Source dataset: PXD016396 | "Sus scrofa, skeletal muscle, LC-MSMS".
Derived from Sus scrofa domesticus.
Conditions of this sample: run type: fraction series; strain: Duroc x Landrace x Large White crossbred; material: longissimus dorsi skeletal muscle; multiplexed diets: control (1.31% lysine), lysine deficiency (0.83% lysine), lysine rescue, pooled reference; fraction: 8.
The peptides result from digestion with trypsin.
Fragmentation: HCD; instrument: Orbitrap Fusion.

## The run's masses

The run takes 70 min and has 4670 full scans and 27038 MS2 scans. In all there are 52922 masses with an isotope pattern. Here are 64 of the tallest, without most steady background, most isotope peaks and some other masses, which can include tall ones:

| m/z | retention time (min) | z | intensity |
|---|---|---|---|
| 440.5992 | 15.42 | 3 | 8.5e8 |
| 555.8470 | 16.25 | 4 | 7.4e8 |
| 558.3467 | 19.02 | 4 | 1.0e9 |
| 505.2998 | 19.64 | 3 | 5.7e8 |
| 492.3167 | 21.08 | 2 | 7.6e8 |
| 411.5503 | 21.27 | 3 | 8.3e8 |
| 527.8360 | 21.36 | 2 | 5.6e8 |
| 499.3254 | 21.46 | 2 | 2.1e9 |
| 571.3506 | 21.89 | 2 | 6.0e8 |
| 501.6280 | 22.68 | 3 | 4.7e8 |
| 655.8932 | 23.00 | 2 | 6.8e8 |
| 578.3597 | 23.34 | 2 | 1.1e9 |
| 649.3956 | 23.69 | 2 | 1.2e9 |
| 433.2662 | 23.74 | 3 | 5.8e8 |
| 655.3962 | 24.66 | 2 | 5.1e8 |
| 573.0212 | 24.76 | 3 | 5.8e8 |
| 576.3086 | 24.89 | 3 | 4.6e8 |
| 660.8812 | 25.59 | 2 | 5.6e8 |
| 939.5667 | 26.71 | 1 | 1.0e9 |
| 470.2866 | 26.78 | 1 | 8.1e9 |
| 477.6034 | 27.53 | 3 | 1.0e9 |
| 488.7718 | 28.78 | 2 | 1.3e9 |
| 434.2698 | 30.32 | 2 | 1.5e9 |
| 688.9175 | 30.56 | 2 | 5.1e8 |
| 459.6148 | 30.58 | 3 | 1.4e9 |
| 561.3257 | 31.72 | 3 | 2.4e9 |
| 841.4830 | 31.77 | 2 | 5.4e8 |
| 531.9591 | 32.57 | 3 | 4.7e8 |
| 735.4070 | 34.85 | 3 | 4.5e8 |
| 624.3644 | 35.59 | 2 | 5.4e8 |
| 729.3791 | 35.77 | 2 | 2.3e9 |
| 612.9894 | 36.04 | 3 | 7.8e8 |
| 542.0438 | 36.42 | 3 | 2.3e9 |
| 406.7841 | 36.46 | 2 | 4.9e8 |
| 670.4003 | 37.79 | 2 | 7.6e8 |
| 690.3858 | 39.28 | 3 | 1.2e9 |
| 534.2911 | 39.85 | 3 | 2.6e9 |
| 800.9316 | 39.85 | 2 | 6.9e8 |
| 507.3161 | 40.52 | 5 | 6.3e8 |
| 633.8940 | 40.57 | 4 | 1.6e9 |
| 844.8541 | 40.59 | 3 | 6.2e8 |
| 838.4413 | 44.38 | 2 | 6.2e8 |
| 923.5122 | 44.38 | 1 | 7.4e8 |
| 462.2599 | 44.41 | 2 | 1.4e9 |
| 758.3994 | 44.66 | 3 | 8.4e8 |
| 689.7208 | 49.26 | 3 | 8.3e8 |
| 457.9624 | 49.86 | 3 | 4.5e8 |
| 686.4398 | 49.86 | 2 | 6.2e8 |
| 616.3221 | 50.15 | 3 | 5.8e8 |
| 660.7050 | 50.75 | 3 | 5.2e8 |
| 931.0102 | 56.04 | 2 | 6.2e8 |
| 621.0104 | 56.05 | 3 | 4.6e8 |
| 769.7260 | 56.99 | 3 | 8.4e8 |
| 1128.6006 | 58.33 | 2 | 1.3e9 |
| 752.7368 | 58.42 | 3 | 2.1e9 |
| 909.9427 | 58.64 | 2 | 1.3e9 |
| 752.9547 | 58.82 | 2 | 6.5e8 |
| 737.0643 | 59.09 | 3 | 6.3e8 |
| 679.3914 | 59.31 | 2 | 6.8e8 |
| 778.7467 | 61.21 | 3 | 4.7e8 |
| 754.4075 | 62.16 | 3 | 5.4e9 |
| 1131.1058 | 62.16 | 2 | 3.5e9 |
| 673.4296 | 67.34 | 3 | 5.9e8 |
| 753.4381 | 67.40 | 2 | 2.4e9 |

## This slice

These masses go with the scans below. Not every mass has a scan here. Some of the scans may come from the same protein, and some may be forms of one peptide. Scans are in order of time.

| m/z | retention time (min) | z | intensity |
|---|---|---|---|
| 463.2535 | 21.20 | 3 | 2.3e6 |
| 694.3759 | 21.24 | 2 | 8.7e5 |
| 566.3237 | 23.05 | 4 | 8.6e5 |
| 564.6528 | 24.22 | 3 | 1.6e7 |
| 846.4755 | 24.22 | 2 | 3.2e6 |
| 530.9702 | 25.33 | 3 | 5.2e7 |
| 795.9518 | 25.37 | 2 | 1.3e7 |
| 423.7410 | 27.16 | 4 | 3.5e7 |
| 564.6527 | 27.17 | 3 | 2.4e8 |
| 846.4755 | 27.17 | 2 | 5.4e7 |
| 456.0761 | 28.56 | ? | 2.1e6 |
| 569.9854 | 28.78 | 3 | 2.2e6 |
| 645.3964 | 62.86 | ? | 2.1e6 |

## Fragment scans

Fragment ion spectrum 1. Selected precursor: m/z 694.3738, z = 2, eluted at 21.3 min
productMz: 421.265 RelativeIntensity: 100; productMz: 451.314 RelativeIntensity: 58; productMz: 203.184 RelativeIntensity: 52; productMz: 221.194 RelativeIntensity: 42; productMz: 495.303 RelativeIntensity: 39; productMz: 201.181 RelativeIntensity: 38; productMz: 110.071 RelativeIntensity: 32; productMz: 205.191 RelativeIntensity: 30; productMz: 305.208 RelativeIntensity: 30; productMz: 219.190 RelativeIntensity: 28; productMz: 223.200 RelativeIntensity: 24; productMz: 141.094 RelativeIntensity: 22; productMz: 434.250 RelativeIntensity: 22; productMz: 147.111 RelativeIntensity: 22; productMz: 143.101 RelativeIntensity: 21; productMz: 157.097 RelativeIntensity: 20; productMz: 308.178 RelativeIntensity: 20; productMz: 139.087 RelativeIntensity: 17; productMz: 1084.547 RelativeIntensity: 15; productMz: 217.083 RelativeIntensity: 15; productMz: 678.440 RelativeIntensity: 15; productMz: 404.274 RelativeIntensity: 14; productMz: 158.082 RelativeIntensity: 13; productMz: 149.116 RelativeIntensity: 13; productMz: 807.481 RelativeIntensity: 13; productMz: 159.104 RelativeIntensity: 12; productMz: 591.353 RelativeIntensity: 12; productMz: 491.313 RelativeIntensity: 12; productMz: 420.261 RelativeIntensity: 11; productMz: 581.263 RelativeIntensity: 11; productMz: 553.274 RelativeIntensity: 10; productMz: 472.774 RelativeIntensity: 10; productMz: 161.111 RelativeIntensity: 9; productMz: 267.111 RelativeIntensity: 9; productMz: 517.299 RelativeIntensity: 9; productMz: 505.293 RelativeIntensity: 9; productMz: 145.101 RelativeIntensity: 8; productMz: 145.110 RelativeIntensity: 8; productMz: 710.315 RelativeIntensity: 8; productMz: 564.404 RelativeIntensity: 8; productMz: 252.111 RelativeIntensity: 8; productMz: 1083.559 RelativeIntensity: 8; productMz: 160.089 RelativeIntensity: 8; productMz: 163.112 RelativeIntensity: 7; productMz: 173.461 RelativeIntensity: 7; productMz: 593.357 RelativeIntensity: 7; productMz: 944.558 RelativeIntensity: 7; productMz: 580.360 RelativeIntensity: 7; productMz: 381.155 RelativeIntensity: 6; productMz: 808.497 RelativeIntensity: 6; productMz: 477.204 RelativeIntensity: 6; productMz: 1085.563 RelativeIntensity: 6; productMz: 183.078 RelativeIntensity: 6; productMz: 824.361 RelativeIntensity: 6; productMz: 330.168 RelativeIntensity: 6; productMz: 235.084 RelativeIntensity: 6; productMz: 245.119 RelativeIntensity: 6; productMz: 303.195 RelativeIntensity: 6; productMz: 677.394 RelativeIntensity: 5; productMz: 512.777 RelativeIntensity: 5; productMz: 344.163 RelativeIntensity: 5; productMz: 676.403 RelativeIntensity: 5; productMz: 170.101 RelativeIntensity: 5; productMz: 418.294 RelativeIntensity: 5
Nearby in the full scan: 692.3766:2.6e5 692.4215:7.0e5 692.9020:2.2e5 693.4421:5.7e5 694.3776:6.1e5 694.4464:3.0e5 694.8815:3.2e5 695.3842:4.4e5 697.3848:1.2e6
Sequence: TDLNHENLK[iTRAQ8plex] - 99%
Source protein: Creatine kinase M-type (CKM, Q5XLD3)
Identified fragments: 451.314: y1+ +K[iTRAQ8plex]; 564.404: y2+ +L; 678.440: y3+ +N; 807.481: y4+ +E; 944.558: y5+ +H; 472.774: y5++; 217.083: b2+ +TD; 330.168: b3+ +L; 581.263: b5+ +NH; 710.315: b6+ +E; 824.361: b7+ +N; 553.274: a5+; 110.071: immonium H

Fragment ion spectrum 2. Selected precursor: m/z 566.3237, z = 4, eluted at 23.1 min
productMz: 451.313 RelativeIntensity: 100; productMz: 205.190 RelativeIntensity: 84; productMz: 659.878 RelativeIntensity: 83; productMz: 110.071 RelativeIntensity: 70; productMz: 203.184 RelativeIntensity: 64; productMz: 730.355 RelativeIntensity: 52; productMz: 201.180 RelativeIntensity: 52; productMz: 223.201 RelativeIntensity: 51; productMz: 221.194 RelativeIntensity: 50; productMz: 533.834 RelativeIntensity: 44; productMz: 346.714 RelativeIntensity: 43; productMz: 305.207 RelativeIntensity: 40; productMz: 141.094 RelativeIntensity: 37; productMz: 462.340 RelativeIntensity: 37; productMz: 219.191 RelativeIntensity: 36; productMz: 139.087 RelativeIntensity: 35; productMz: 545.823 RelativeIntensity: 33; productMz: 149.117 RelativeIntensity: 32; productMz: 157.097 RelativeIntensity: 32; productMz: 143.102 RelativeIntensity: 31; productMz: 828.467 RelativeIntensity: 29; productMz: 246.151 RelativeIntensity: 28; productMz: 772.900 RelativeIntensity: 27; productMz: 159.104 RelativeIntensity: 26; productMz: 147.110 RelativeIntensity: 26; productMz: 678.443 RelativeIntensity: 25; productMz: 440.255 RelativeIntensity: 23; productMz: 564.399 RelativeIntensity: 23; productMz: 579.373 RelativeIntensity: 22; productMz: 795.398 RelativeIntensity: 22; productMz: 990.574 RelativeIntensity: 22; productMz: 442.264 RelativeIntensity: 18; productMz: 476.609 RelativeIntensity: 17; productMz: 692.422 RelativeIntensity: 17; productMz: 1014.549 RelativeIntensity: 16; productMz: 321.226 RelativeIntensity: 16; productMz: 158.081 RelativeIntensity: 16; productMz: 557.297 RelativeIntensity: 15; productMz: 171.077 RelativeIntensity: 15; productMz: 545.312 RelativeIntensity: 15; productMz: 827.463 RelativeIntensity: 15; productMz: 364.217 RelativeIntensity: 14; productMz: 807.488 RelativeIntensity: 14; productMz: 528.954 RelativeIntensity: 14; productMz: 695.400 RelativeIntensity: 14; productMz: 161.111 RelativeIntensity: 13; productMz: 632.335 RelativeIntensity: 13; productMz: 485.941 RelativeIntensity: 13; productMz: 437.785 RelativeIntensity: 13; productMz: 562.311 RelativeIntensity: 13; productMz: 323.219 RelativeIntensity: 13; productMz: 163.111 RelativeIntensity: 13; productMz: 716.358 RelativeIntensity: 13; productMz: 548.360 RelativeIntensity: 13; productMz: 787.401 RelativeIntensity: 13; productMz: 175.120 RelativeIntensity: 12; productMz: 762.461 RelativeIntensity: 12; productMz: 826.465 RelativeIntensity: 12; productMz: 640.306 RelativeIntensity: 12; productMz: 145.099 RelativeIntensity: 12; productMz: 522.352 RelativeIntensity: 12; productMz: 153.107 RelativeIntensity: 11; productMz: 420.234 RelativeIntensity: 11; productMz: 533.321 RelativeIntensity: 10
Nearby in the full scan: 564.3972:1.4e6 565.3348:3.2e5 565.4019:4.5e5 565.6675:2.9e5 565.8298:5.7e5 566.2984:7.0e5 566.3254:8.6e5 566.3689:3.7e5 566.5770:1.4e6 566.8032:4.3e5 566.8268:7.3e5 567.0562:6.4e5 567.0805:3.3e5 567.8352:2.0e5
Against scan 1, the neutral mass is about 874.53 Da heavier. Recurring here: that scan's y1+, y2+, y3+ and y4+.
Sequence: [iTRAQ8plex]-HK[iTRAQ8plex]TDLN[Deamidated]HENLK[iTRAQ8plex] - 95%
Source protein: Creatine kinase M-type (CKM, Q5XLD3)
Identified fragments: 451.313: y1+ +K[iTRAQ8plex]; 564.399: y2+ +L; 678.443: y3+ +N; 807.488: y4+ +E; 442.264: b1+ +[iTRAQ8plex]-H; 437.785: b2++ +K[iTRAQ8plex]; 545.823: b4++ +TD; 364.217: b4+++; 659.878: b6++ +LN[Deamidated]; 440.255: b6+++; 485.941: b7+++ +H; 528.954: b8+++ +E; 762.461: int. K[iTRAQ8plex]TDL; 110.071: immonium H

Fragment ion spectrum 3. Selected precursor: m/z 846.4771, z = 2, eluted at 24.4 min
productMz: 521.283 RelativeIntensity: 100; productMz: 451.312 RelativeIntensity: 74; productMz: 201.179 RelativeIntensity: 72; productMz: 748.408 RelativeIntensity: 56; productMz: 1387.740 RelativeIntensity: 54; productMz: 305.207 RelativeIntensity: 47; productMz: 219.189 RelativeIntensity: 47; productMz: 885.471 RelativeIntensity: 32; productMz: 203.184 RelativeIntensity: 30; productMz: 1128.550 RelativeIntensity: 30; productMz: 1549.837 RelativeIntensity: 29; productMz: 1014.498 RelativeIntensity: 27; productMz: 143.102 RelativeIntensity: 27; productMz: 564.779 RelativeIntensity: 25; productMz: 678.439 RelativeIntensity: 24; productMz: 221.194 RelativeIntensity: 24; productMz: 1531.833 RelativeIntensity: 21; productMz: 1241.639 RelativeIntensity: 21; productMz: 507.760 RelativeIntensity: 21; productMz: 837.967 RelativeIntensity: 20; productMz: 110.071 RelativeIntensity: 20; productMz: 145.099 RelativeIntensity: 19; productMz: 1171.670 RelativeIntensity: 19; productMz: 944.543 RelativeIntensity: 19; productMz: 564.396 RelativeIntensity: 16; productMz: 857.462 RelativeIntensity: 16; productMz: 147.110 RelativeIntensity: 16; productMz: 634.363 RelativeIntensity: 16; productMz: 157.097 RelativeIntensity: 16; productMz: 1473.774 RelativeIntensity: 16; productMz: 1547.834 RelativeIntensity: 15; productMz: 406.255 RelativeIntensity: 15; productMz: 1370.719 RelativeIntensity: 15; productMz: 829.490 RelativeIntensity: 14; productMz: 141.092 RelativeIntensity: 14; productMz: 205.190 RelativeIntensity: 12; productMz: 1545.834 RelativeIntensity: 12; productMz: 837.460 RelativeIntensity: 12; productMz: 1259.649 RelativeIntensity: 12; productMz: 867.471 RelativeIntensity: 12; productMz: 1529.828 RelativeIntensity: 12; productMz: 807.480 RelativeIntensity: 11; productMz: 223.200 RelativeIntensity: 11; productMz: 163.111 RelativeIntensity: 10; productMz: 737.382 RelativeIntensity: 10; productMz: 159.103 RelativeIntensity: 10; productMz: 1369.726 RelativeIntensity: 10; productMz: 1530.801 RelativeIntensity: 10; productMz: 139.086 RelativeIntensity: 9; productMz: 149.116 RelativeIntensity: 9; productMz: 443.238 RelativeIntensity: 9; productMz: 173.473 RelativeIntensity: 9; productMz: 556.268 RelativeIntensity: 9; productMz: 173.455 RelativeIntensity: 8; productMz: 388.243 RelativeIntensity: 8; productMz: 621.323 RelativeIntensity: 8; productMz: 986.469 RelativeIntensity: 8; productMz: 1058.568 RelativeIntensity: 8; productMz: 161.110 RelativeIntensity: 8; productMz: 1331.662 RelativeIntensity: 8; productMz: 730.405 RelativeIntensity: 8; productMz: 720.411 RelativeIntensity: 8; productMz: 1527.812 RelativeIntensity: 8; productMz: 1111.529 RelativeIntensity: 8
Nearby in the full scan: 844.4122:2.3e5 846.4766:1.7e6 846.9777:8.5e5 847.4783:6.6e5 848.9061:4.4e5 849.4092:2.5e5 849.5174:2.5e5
Compared with scan 1, the neutral mass is about 304.21 Da heavier. Shared peaks include that scan's y1+, y2+, y3+, y4+ and y5+. Moved by the same mass: scan 1's b2+ to 521.283, b3+ to 634.363, b5+ to 885.471, b7+ to 1128.550.
Sequence: [iTRAQ8plex]-TDLNHENLK[iTRAQ8plex] - 99%
Source protein: Creatine kinase M-type (CKM, Q5XLD3)
Identified fragments: 451.312: y1+ +K[iTRAQ8plex]; 564.396: y2+ +L; 678.439: y3+ +N; 807.480: y4+ +E; 944.543: y5+ +H; 1058.568: y6+ +N; 1171.670: y7+ +L; 406.255: b1+ +[iTRAQ8plex]-T; 521.283: b2+ +D; 634.363: b3+ +L; 748.408: b4+ +N; 885.471: b5+ +H; 443.238: b5++; 1014.498: b6+ +E; 507.760: b6++; 1128.550: b7+ +N; 564.779: b7++; 1241.639: b8+ +L; 621.323: b8++; 730.405: b4-H2O+; 867.471: b5-H2O+; 1111.529: b7-NH3+; 556.268: b7-NH3++; 720.411: a4+; 837.460: precursor-H2O++; 837.967: precursor-NH3++; 110.071: immonium H

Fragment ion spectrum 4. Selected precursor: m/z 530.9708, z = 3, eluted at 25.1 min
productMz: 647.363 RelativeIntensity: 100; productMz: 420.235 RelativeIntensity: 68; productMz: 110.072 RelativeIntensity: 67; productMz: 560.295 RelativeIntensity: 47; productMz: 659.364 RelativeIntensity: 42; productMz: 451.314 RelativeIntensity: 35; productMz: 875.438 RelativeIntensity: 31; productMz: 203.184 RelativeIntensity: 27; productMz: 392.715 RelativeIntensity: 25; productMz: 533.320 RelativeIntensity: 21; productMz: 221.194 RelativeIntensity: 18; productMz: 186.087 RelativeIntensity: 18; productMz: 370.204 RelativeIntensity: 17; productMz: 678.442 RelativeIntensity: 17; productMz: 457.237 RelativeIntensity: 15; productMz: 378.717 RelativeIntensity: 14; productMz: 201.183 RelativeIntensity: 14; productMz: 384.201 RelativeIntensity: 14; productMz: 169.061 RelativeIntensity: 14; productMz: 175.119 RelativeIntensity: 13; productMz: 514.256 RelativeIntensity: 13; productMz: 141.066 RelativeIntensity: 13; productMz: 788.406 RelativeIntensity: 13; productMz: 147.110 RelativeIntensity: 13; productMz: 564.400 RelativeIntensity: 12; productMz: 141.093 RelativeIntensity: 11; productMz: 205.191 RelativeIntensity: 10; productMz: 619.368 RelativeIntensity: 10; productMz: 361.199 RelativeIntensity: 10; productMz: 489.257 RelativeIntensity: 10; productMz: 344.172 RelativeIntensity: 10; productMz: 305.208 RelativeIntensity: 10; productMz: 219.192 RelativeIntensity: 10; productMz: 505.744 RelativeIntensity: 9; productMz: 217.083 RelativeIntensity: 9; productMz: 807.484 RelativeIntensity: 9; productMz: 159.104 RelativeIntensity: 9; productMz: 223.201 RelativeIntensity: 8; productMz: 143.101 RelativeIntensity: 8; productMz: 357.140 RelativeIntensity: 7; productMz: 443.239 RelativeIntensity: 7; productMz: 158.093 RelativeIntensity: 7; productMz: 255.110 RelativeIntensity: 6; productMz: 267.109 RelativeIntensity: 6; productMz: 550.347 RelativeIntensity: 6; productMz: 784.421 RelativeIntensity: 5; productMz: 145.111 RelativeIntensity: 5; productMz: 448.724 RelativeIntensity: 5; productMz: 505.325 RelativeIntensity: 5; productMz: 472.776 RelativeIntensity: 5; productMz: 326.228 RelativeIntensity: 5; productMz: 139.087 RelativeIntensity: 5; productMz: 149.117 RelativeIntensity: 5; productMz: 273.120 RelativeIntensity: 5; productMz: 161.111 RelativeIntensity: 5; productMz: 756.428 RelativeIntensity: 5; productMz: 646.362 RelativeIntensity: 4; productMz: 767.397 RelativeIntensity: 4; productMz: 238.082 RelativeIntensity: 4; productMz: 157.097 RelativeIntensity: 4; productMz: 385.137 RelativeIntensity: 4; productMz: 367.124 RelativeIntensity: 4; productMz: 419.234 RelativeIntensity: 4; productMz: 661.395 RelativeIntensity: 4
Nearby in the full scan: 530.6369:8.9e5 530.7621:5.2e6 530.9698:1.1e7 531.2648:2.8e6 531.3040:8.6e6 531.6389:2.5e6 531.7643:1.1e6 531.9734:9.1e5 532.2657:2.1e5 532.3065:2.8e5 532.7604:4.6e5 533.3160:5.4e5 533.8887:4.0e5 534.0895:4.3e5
Relative to scan 3, this peptide measures about 101.05 Da lighter. The peaks in common include that scan's y1+, y2+, y3+ and y4+. Shifted by that mass, divided by the ion's charge: that scan's b2+ to 420.235 (b1+ here), b3+ to 533.320 (b2+ here), b4+ to 647.363 (b3+ here), b5+ to 784.421 (b4+ here), b5++ to 392.715 (b4++ here).
Sequence: [iTRAQ8plex]-DLNHENLK[iTRAQ8plex] - 99%
Source protein: Creatine kinase M-type (CKM, Q5XLD3)
Identified fragments: 451.314: y1+ +K[iTRAQ8plex]; 564.400: y2+ +L; 678.442: y3+ +N; 807.484: y4+ +E; 472.776: y5++ +H; 420.235: b1+ +[iTRAQ8plex]-D; 533.320: b2+ +L; 647.363: b3+ +N; 784.421: b4+ +H; 392.715: b4++; 457.237: b5++ +E; 514.256: b6++ +N; 767.397: b4-NH3+; 384.201: b4-NH3++; 448.724: b5-NH3++; 505.744: b6-NH3++; 505.325: a2+; 619.368: a3+; 756.428: a4+; 267.109: int. HE; 110.072: immonium H

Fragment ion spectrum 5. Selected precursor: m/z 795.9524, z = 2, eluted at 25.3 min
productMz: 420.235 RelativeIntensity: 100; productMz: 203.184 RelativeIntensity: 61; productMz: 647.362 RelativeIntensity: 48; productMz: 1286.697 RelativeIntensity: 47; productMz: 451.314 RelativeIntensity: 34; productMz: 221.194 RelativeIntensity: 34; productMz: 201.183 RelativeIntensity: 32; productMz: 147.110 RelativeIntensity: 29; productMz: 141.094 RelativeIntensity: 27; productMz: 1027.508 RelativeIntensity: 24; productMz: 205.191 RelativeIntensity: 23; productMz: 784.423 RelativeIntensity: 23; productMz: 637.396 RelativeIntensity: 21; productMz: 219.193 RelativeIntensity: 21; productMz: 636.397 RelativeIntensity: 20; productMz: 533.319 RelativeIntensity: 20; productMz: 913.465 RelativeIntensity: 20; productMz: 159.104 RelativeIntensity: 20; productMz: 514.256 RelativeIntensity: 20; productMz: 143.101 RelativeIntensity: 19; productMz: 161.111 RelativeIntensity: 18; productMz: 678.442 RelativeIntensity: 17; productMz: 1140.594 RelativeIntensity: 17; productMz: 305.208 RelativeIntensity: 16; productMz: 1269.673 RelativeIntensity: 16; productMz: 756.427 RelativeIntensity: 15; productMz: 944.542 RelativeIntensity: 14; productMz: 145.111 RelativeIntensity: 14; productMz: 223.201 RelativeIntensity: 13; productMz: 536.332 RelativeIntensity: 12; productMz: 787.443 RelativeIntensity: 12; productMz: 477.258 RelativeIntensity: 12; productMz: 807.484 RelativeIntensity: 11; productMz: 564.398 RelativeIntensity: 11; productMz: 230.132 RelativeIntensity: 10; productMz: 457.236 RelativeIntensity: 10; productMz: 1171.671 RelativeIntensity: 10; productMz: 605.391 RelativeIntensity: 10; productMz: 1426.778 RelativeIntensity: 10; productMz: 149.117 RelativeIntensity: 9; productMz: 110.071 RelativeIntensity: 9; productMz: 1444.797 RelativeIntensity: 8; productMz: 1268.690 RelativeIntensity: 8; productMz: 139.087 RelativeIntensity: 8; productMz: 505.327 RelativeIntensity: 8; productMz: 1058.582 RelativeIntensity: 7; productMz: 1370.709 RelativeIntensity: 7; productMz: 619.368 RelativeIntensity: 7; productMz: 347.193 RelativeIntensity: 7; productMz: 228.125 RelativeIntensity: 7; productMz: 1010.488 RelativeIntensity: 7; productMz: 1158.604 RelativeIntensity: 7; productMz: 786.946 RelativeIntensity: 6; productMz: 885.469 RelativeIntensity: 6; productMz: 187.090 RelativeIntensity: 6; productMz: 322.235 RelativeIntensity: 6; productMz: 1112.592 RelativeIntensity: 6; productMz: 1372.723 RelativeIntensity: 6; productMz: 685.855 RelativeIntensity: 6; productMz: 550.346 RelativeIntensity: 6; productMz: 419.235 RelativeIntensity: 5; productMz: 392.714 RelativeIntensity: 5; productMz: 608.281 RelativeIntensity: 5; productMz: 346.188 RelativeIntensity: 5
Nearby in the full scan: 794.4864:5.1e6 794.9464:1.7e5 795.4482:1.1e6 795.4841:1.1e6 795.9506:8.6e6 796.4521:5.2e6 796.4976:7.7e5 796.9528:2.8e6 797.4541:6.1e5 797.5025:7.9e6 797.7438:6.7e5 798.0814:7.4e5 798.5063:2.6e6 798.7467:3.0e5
Same neutral mass as scan 4, at another charge and at about the same time. Shared peaks include scan 4's b4+, b4++, b5++, b6++, y1+, y2+, y3+ and y4+.
Sequence: [iTRAQ8plex]-DLNHENLK[iTRAQ8plex] - 99%
Source protein: Creatine kinase M-type (CKM, Q5XLD3)
Identified fragments: 451.314: y1+ +K[iTRAQ8plex]; 564.398: y2+ +L; 678.442: y3+ +N; 807.484: y4+ +E; 944.542: y5+ +H; 1058.582: y6+ +N; 1171.671: y7+ +L; 420.235: b1+ +[iTRAQ8plex]-D; 533.319: b2+ +L; 647.362: b3+ +N; 784.423: b4+ +H; 392.714: b4++; 913.465: b5+ +E; 457.236: b5++; 1027.508: b6+ +N; 514.256: b6++; 1140.594: b7+ +L; 1010.488: b6-NH3+; 505.327: a2+; 619.368: a3+; 756.427: a4+; 885.469: a5+; 1112.592: a7+; 786.946: precursor-H2O++; 787.443: precursor-NH3++; 110.071: immonium H

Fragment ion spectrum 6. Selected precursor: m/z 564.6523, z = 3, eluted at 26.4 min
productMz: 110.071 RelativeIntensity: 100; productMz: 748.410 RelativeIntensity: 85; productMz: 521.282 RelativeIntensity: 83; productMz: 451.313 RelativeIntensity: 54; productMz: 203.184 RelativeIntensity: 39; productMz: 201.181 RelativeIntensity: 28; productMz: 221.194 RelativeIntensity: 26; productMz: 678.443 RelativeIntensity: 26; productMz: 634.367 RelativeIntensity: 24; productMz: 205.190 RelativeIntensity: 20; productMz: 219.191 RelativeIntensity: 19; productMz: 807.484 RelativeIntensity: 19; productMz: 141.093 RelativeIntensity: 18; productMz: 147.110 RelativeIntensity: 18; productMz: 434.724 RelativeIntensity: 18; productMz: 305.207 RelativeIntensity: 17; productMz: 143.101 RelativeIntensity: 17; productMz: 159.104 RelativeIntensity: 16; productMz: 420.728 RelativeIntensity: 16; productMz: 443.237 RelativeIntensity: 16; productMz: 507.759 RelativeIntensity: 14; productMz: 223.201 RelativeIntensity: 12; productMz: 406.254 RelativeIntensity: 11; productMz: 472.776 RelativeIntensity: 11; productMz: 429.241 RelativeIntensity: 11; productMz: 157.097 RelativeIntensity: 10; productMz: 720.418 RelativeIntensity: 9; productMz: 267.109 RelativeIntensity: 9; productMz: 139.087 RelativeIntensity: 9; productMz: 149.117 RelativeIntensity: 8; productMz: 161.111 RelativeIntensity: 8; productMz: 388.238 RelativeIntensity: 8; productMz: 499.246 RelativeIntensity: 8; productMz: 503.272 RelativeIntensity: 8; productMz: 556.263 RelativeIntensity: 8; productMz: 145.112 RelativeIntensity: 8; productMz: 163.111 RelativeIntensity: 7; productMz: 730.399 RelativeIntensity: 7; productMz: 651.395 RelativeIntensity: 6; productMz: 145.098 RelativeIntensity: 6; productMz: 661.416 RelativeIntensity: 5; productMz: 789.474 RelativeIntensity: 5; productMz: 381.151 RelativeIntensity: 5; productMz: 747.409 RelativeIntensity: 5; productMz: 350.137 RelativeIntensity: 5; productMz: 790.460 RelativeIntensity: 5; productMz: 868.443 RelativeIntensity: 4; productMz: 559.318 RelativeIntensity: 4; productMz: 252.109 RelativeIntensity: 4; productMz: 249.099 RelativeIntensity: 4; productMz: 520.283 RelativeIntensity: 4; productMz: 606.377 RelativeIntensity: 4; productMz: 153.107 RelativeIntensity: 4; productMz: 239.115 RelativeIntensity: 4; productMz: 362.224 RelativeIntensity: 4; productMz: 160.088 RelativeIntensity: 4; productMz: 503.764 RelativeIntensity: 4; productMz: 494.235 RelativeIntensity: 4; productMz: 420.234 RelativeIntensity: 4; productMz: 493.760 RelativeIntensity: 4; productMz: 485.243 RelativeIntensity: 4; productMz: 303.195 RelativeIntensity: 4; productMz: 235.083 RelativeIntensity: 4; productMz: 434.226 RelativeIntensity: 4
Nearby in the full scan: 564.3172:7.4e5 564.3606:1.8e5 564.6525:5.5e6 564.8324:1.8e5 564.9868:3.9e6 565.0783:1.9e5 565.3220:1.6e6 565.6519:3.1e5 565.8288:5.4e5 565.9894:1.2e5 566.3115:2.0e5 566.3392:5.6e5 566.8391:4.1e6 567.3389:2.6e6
The same neutral mass as scan 3, in a different charge state, but 2 min later. Recurring here: that scan's b2+, b3+, b4+, b5++, b6++, y1+, y3+ and y4+.
Sequence: [iTRAQ8plex]-TDLNHENLK[iTRAQ8plex] - 99%
Source protein: Creatine kinase M-type (CKM, Q5XLD3)
Identified fragments: 451.313: y1+ +K[iTRAQ8plex]; 678.443: y3+ +NL; 807.484: y4+ +E; 472.776: y5++ +H; 406.254: b1+ +[iTRAQ8plex]-T; 521.282: b2+ +D; 634.367: b3+ +L; 748.410: b4+ +N; 443.237: b5++ +H; 507.759: b6++ +E; 661.416: y3-NH3+; 789.474: y4-H2O+; 790.460: y4-NH3+; 503.272: b2-H2O+; 730.399: b4-H2O+; 868.443: b5-NH3+; 434.226: b5-H2O++; 434.724: b5-NH3++; 499.246: b6-NH3++; 556.263: b7-NH3++; 606.377: a3+; 720.418: a4+; 252.109: int. NH; 267.109: int. HE; 381.151: int. NHE; 494.235: int. LNHE; 110.071: immonium H

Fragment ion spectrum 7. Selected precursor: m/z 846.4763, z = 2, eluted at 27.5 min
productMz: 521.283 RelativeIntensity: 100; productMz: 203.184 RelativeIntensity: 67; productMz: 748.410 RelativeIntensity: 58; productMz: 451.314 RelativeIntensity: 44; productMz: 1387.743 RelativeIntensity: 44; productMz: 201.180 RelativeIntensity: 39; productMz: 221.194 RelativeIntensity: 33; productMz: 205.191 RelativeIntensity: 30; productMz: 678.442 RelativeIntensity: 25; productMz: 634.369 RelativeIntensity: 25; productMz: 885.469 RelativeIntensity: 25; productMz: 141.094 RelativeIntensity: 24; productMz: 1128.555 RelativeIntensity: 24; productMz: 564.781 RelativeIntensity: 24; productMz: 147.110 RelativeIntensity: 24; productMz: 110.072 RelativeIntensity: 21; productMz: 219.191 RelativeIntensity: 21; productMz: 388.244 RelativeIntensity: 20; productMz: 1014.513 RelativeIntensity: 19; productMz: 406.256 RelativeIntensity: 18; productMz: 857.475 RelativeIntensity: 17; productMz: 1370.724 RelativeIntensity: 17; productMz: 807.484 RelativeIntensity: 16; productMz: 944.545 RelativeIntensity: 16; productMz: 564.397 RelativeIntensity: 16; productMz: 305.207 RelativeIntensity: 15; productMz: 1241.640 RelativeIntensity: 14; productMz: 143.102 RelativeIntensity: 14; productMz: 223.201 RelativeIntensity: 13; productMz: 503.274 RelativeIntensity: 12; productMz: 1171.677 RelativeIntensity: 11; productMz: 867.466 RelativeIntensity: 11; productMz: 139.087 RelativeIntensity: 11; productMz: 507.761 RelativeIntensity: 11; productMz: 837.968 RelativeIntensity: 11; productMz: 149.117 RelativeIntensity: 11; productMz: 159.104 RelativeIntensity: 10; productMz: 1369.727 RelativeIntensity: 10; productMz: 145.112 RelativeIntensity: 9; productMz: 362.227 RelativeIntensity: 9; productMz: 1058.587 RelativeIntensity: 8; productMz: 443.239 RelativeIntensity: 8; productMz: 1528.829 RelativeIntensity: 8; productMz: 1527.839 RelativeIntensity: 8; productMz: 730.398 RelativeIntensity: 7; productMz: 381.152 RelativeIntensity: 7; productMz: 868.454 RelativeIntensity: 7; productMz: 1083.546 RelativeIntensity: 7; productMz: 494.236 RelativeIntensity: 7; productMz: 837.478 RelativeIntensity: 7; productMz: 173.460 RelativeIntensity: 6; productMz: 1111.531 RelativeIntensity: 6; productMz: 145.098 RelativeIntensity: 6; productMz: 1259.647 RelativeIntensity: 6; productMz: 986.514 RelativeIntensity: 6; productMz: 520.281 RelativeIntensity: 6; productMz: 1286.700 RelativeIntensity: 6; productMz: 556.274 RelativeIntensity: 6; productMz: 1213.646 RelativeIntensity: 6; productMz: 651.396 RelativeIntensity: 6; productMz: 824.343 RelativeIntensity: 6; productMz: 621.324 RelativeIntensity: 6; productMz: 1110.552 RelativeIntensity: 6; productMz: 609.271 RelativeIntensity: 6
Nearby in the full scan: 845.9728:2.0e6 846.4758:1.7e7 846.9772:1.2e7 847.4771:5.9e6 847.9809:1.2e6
The same precursor as scan 3, but 3 min later. Recurring here: that scan's b8++, y1+, y2+, y3+, y4+, y5+, y6+ and y7+.
Sequence: [iTRAQ8plex]-TDLNHENLK[iTRAQ8plex] - 99%
Source protein: Creatine kinase M-type (CKM, Q5XLD3)
Identified fragments: 451.314: y1+ +K[iTRAQ8plex]; 564.397: y2+ +L; 678.442: y3+ +N; 807.484: y4+ +E; 944.545: y5+ +H; 1058.587: y6+ +N; 1171.677: y7+ +L; 1286.700: y8+ +D; 406.256: b1+ +[iTRAQ8plex]-T; 521.283: b2+ +D; 634.369: b3+ +L; 748.410: b4+ +N; 885.469: b5+ +H; 443.239: b5++; 1014.513: b6+ +E; 507.761: b6++; 1128.555: b7+ +N; 564.781: b7++; 1241.640: b8+ +L; 621.324: b8++; 503.274: b2-H2O+; 730.398: b4-H2O+; 867.466: b5-H2O+; 1110.552: b7-H2O+; 1111.531: b7-NH3+; 556.274: b7-NH3++; 857.475: a5+; 986.514: a6+; 1213.646: a8+; 837.478: precursor-H2O++; 837.968: precursor-NH3++; 381.152: int. NHE; 494.236: int. LNHE; 110.072: immonium H

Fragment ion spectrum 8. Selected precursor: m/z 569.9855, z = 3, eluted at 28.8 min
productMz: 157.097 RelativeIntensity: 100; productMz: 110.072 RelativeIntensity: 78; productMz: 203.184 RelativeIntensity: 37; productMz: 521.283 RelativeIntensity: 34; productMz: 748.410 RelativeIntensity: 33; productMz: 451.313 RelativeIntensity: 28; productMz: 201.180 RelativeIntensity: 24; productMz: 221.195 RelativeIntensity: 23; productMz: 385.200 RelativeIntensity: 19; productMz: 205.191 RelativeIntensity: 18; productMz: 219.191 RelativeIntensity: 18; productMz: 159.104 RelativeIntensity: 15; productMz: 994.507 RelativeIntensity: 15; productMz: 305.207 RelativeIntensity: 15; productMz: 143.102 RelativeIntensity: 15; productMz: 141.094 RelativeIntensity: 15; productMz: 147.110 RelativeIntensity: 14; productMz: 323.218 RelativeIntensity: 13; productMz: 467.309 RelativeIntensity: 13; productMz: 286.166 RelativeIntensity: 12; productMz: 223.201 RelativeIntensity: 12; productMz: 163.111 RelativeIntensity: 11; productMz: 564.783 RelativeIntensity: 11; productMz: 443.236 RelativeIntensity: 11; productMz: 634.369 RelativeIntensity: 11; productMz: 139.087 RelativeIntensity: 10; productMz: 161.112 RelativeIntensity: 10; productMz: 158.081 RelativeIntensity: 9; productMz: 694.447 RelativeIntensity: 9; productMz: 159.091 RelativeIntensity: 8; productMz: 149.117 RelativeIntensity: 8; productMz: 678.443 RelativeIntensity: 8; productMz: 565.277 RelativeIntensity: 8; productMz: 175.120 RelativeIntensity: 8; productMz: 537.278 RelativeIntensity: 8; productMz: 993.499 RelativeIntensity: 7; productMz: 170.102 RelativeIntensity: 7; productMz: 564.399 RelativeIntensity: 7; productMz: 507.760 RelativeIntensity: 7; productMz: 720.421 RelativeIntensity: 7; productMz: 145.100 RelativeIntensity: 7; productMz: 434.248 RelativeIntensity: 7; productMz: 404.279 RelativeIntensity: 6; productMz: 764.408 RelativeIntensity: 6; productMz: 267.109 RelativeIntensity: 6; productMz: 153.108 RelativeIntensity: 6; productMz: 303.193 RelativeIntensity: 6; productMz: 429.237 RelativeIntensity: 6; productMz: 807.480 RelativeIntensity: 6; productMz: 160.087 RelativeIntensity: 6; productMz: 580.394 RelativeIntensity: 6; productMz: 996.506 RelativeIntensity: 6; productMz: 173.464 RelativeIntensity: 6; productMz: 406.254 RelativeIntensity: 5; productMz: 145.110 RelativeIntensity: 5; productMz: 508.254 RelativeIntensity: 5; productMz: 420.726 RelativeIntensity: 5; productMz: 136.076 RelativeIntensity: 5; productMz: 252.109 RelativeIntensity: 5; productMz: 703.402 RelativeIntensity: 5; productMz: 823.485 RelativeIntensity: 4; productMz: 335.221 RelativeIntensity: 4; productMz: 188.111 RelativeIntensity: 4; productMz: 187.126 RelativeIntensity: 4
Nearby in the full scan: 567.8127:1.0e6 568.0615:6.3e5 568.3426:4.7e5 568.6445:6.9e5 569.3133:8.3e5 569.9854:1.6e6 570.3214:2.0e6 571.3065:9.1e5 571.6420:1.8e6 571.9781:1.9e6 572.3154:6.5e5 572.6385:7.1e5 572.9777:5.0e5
Sequence: no reliable match

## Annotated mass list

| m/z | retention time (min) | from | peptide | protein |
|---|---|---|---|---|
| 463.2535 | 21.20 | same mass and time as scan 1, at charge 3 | TDLNHENLK[iTRAQ8plex] | CKM |
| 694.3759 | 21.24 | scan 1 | TDLNHENLK[iTRAQ8plex] | CKM |
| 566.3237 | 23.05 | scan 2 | [iTRAQ8plex]-HK[iTRAQ8plex]TDLN[Deamidated]HENLK[iTRAQ8plex] | CKM |
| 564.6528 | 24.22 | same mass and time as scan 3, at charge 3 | [iTRAQ8plex]-TDLNHENLK[iTRAQ8plex] | CKM |
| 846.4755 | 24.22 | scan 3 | [iTRAQ8plex]-TDLNHENLK[iTRAQ8plex] | CKM |
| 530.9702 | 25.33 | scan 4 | [iTRAQ8plex]-DLNHENLK[iTRAQ8plex] | CKM |
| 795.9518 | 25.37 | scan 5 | [iTRAQ8plex]-DLNHENLK[iTRAQ8plex] | CKM |
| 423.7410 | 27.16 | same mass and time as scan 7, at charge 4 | [iTRAQ8plex]-TDLNHENLK[iTRAQ8plex] | CKM |
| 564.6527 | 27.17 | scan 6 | [iTRAQ8plex]-TDLNHENLK[iTRAQ8plex] | CKM |
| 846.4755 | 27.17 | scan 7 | [iTRAQ8plex]-TDLNHENLK[iTRAQ8plex] | CKM |
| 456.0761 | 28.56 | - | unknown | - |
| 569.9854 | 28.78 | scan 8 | unknown | - |
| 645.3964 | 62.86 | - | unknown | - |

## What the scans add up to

- Scans 1, 2, 3, 4, 5, 6 and 7: 3 peptides of Creatine kinase M-type (CKM, Q5XLD3). These scans cover residues 106-116 of its 381 residues.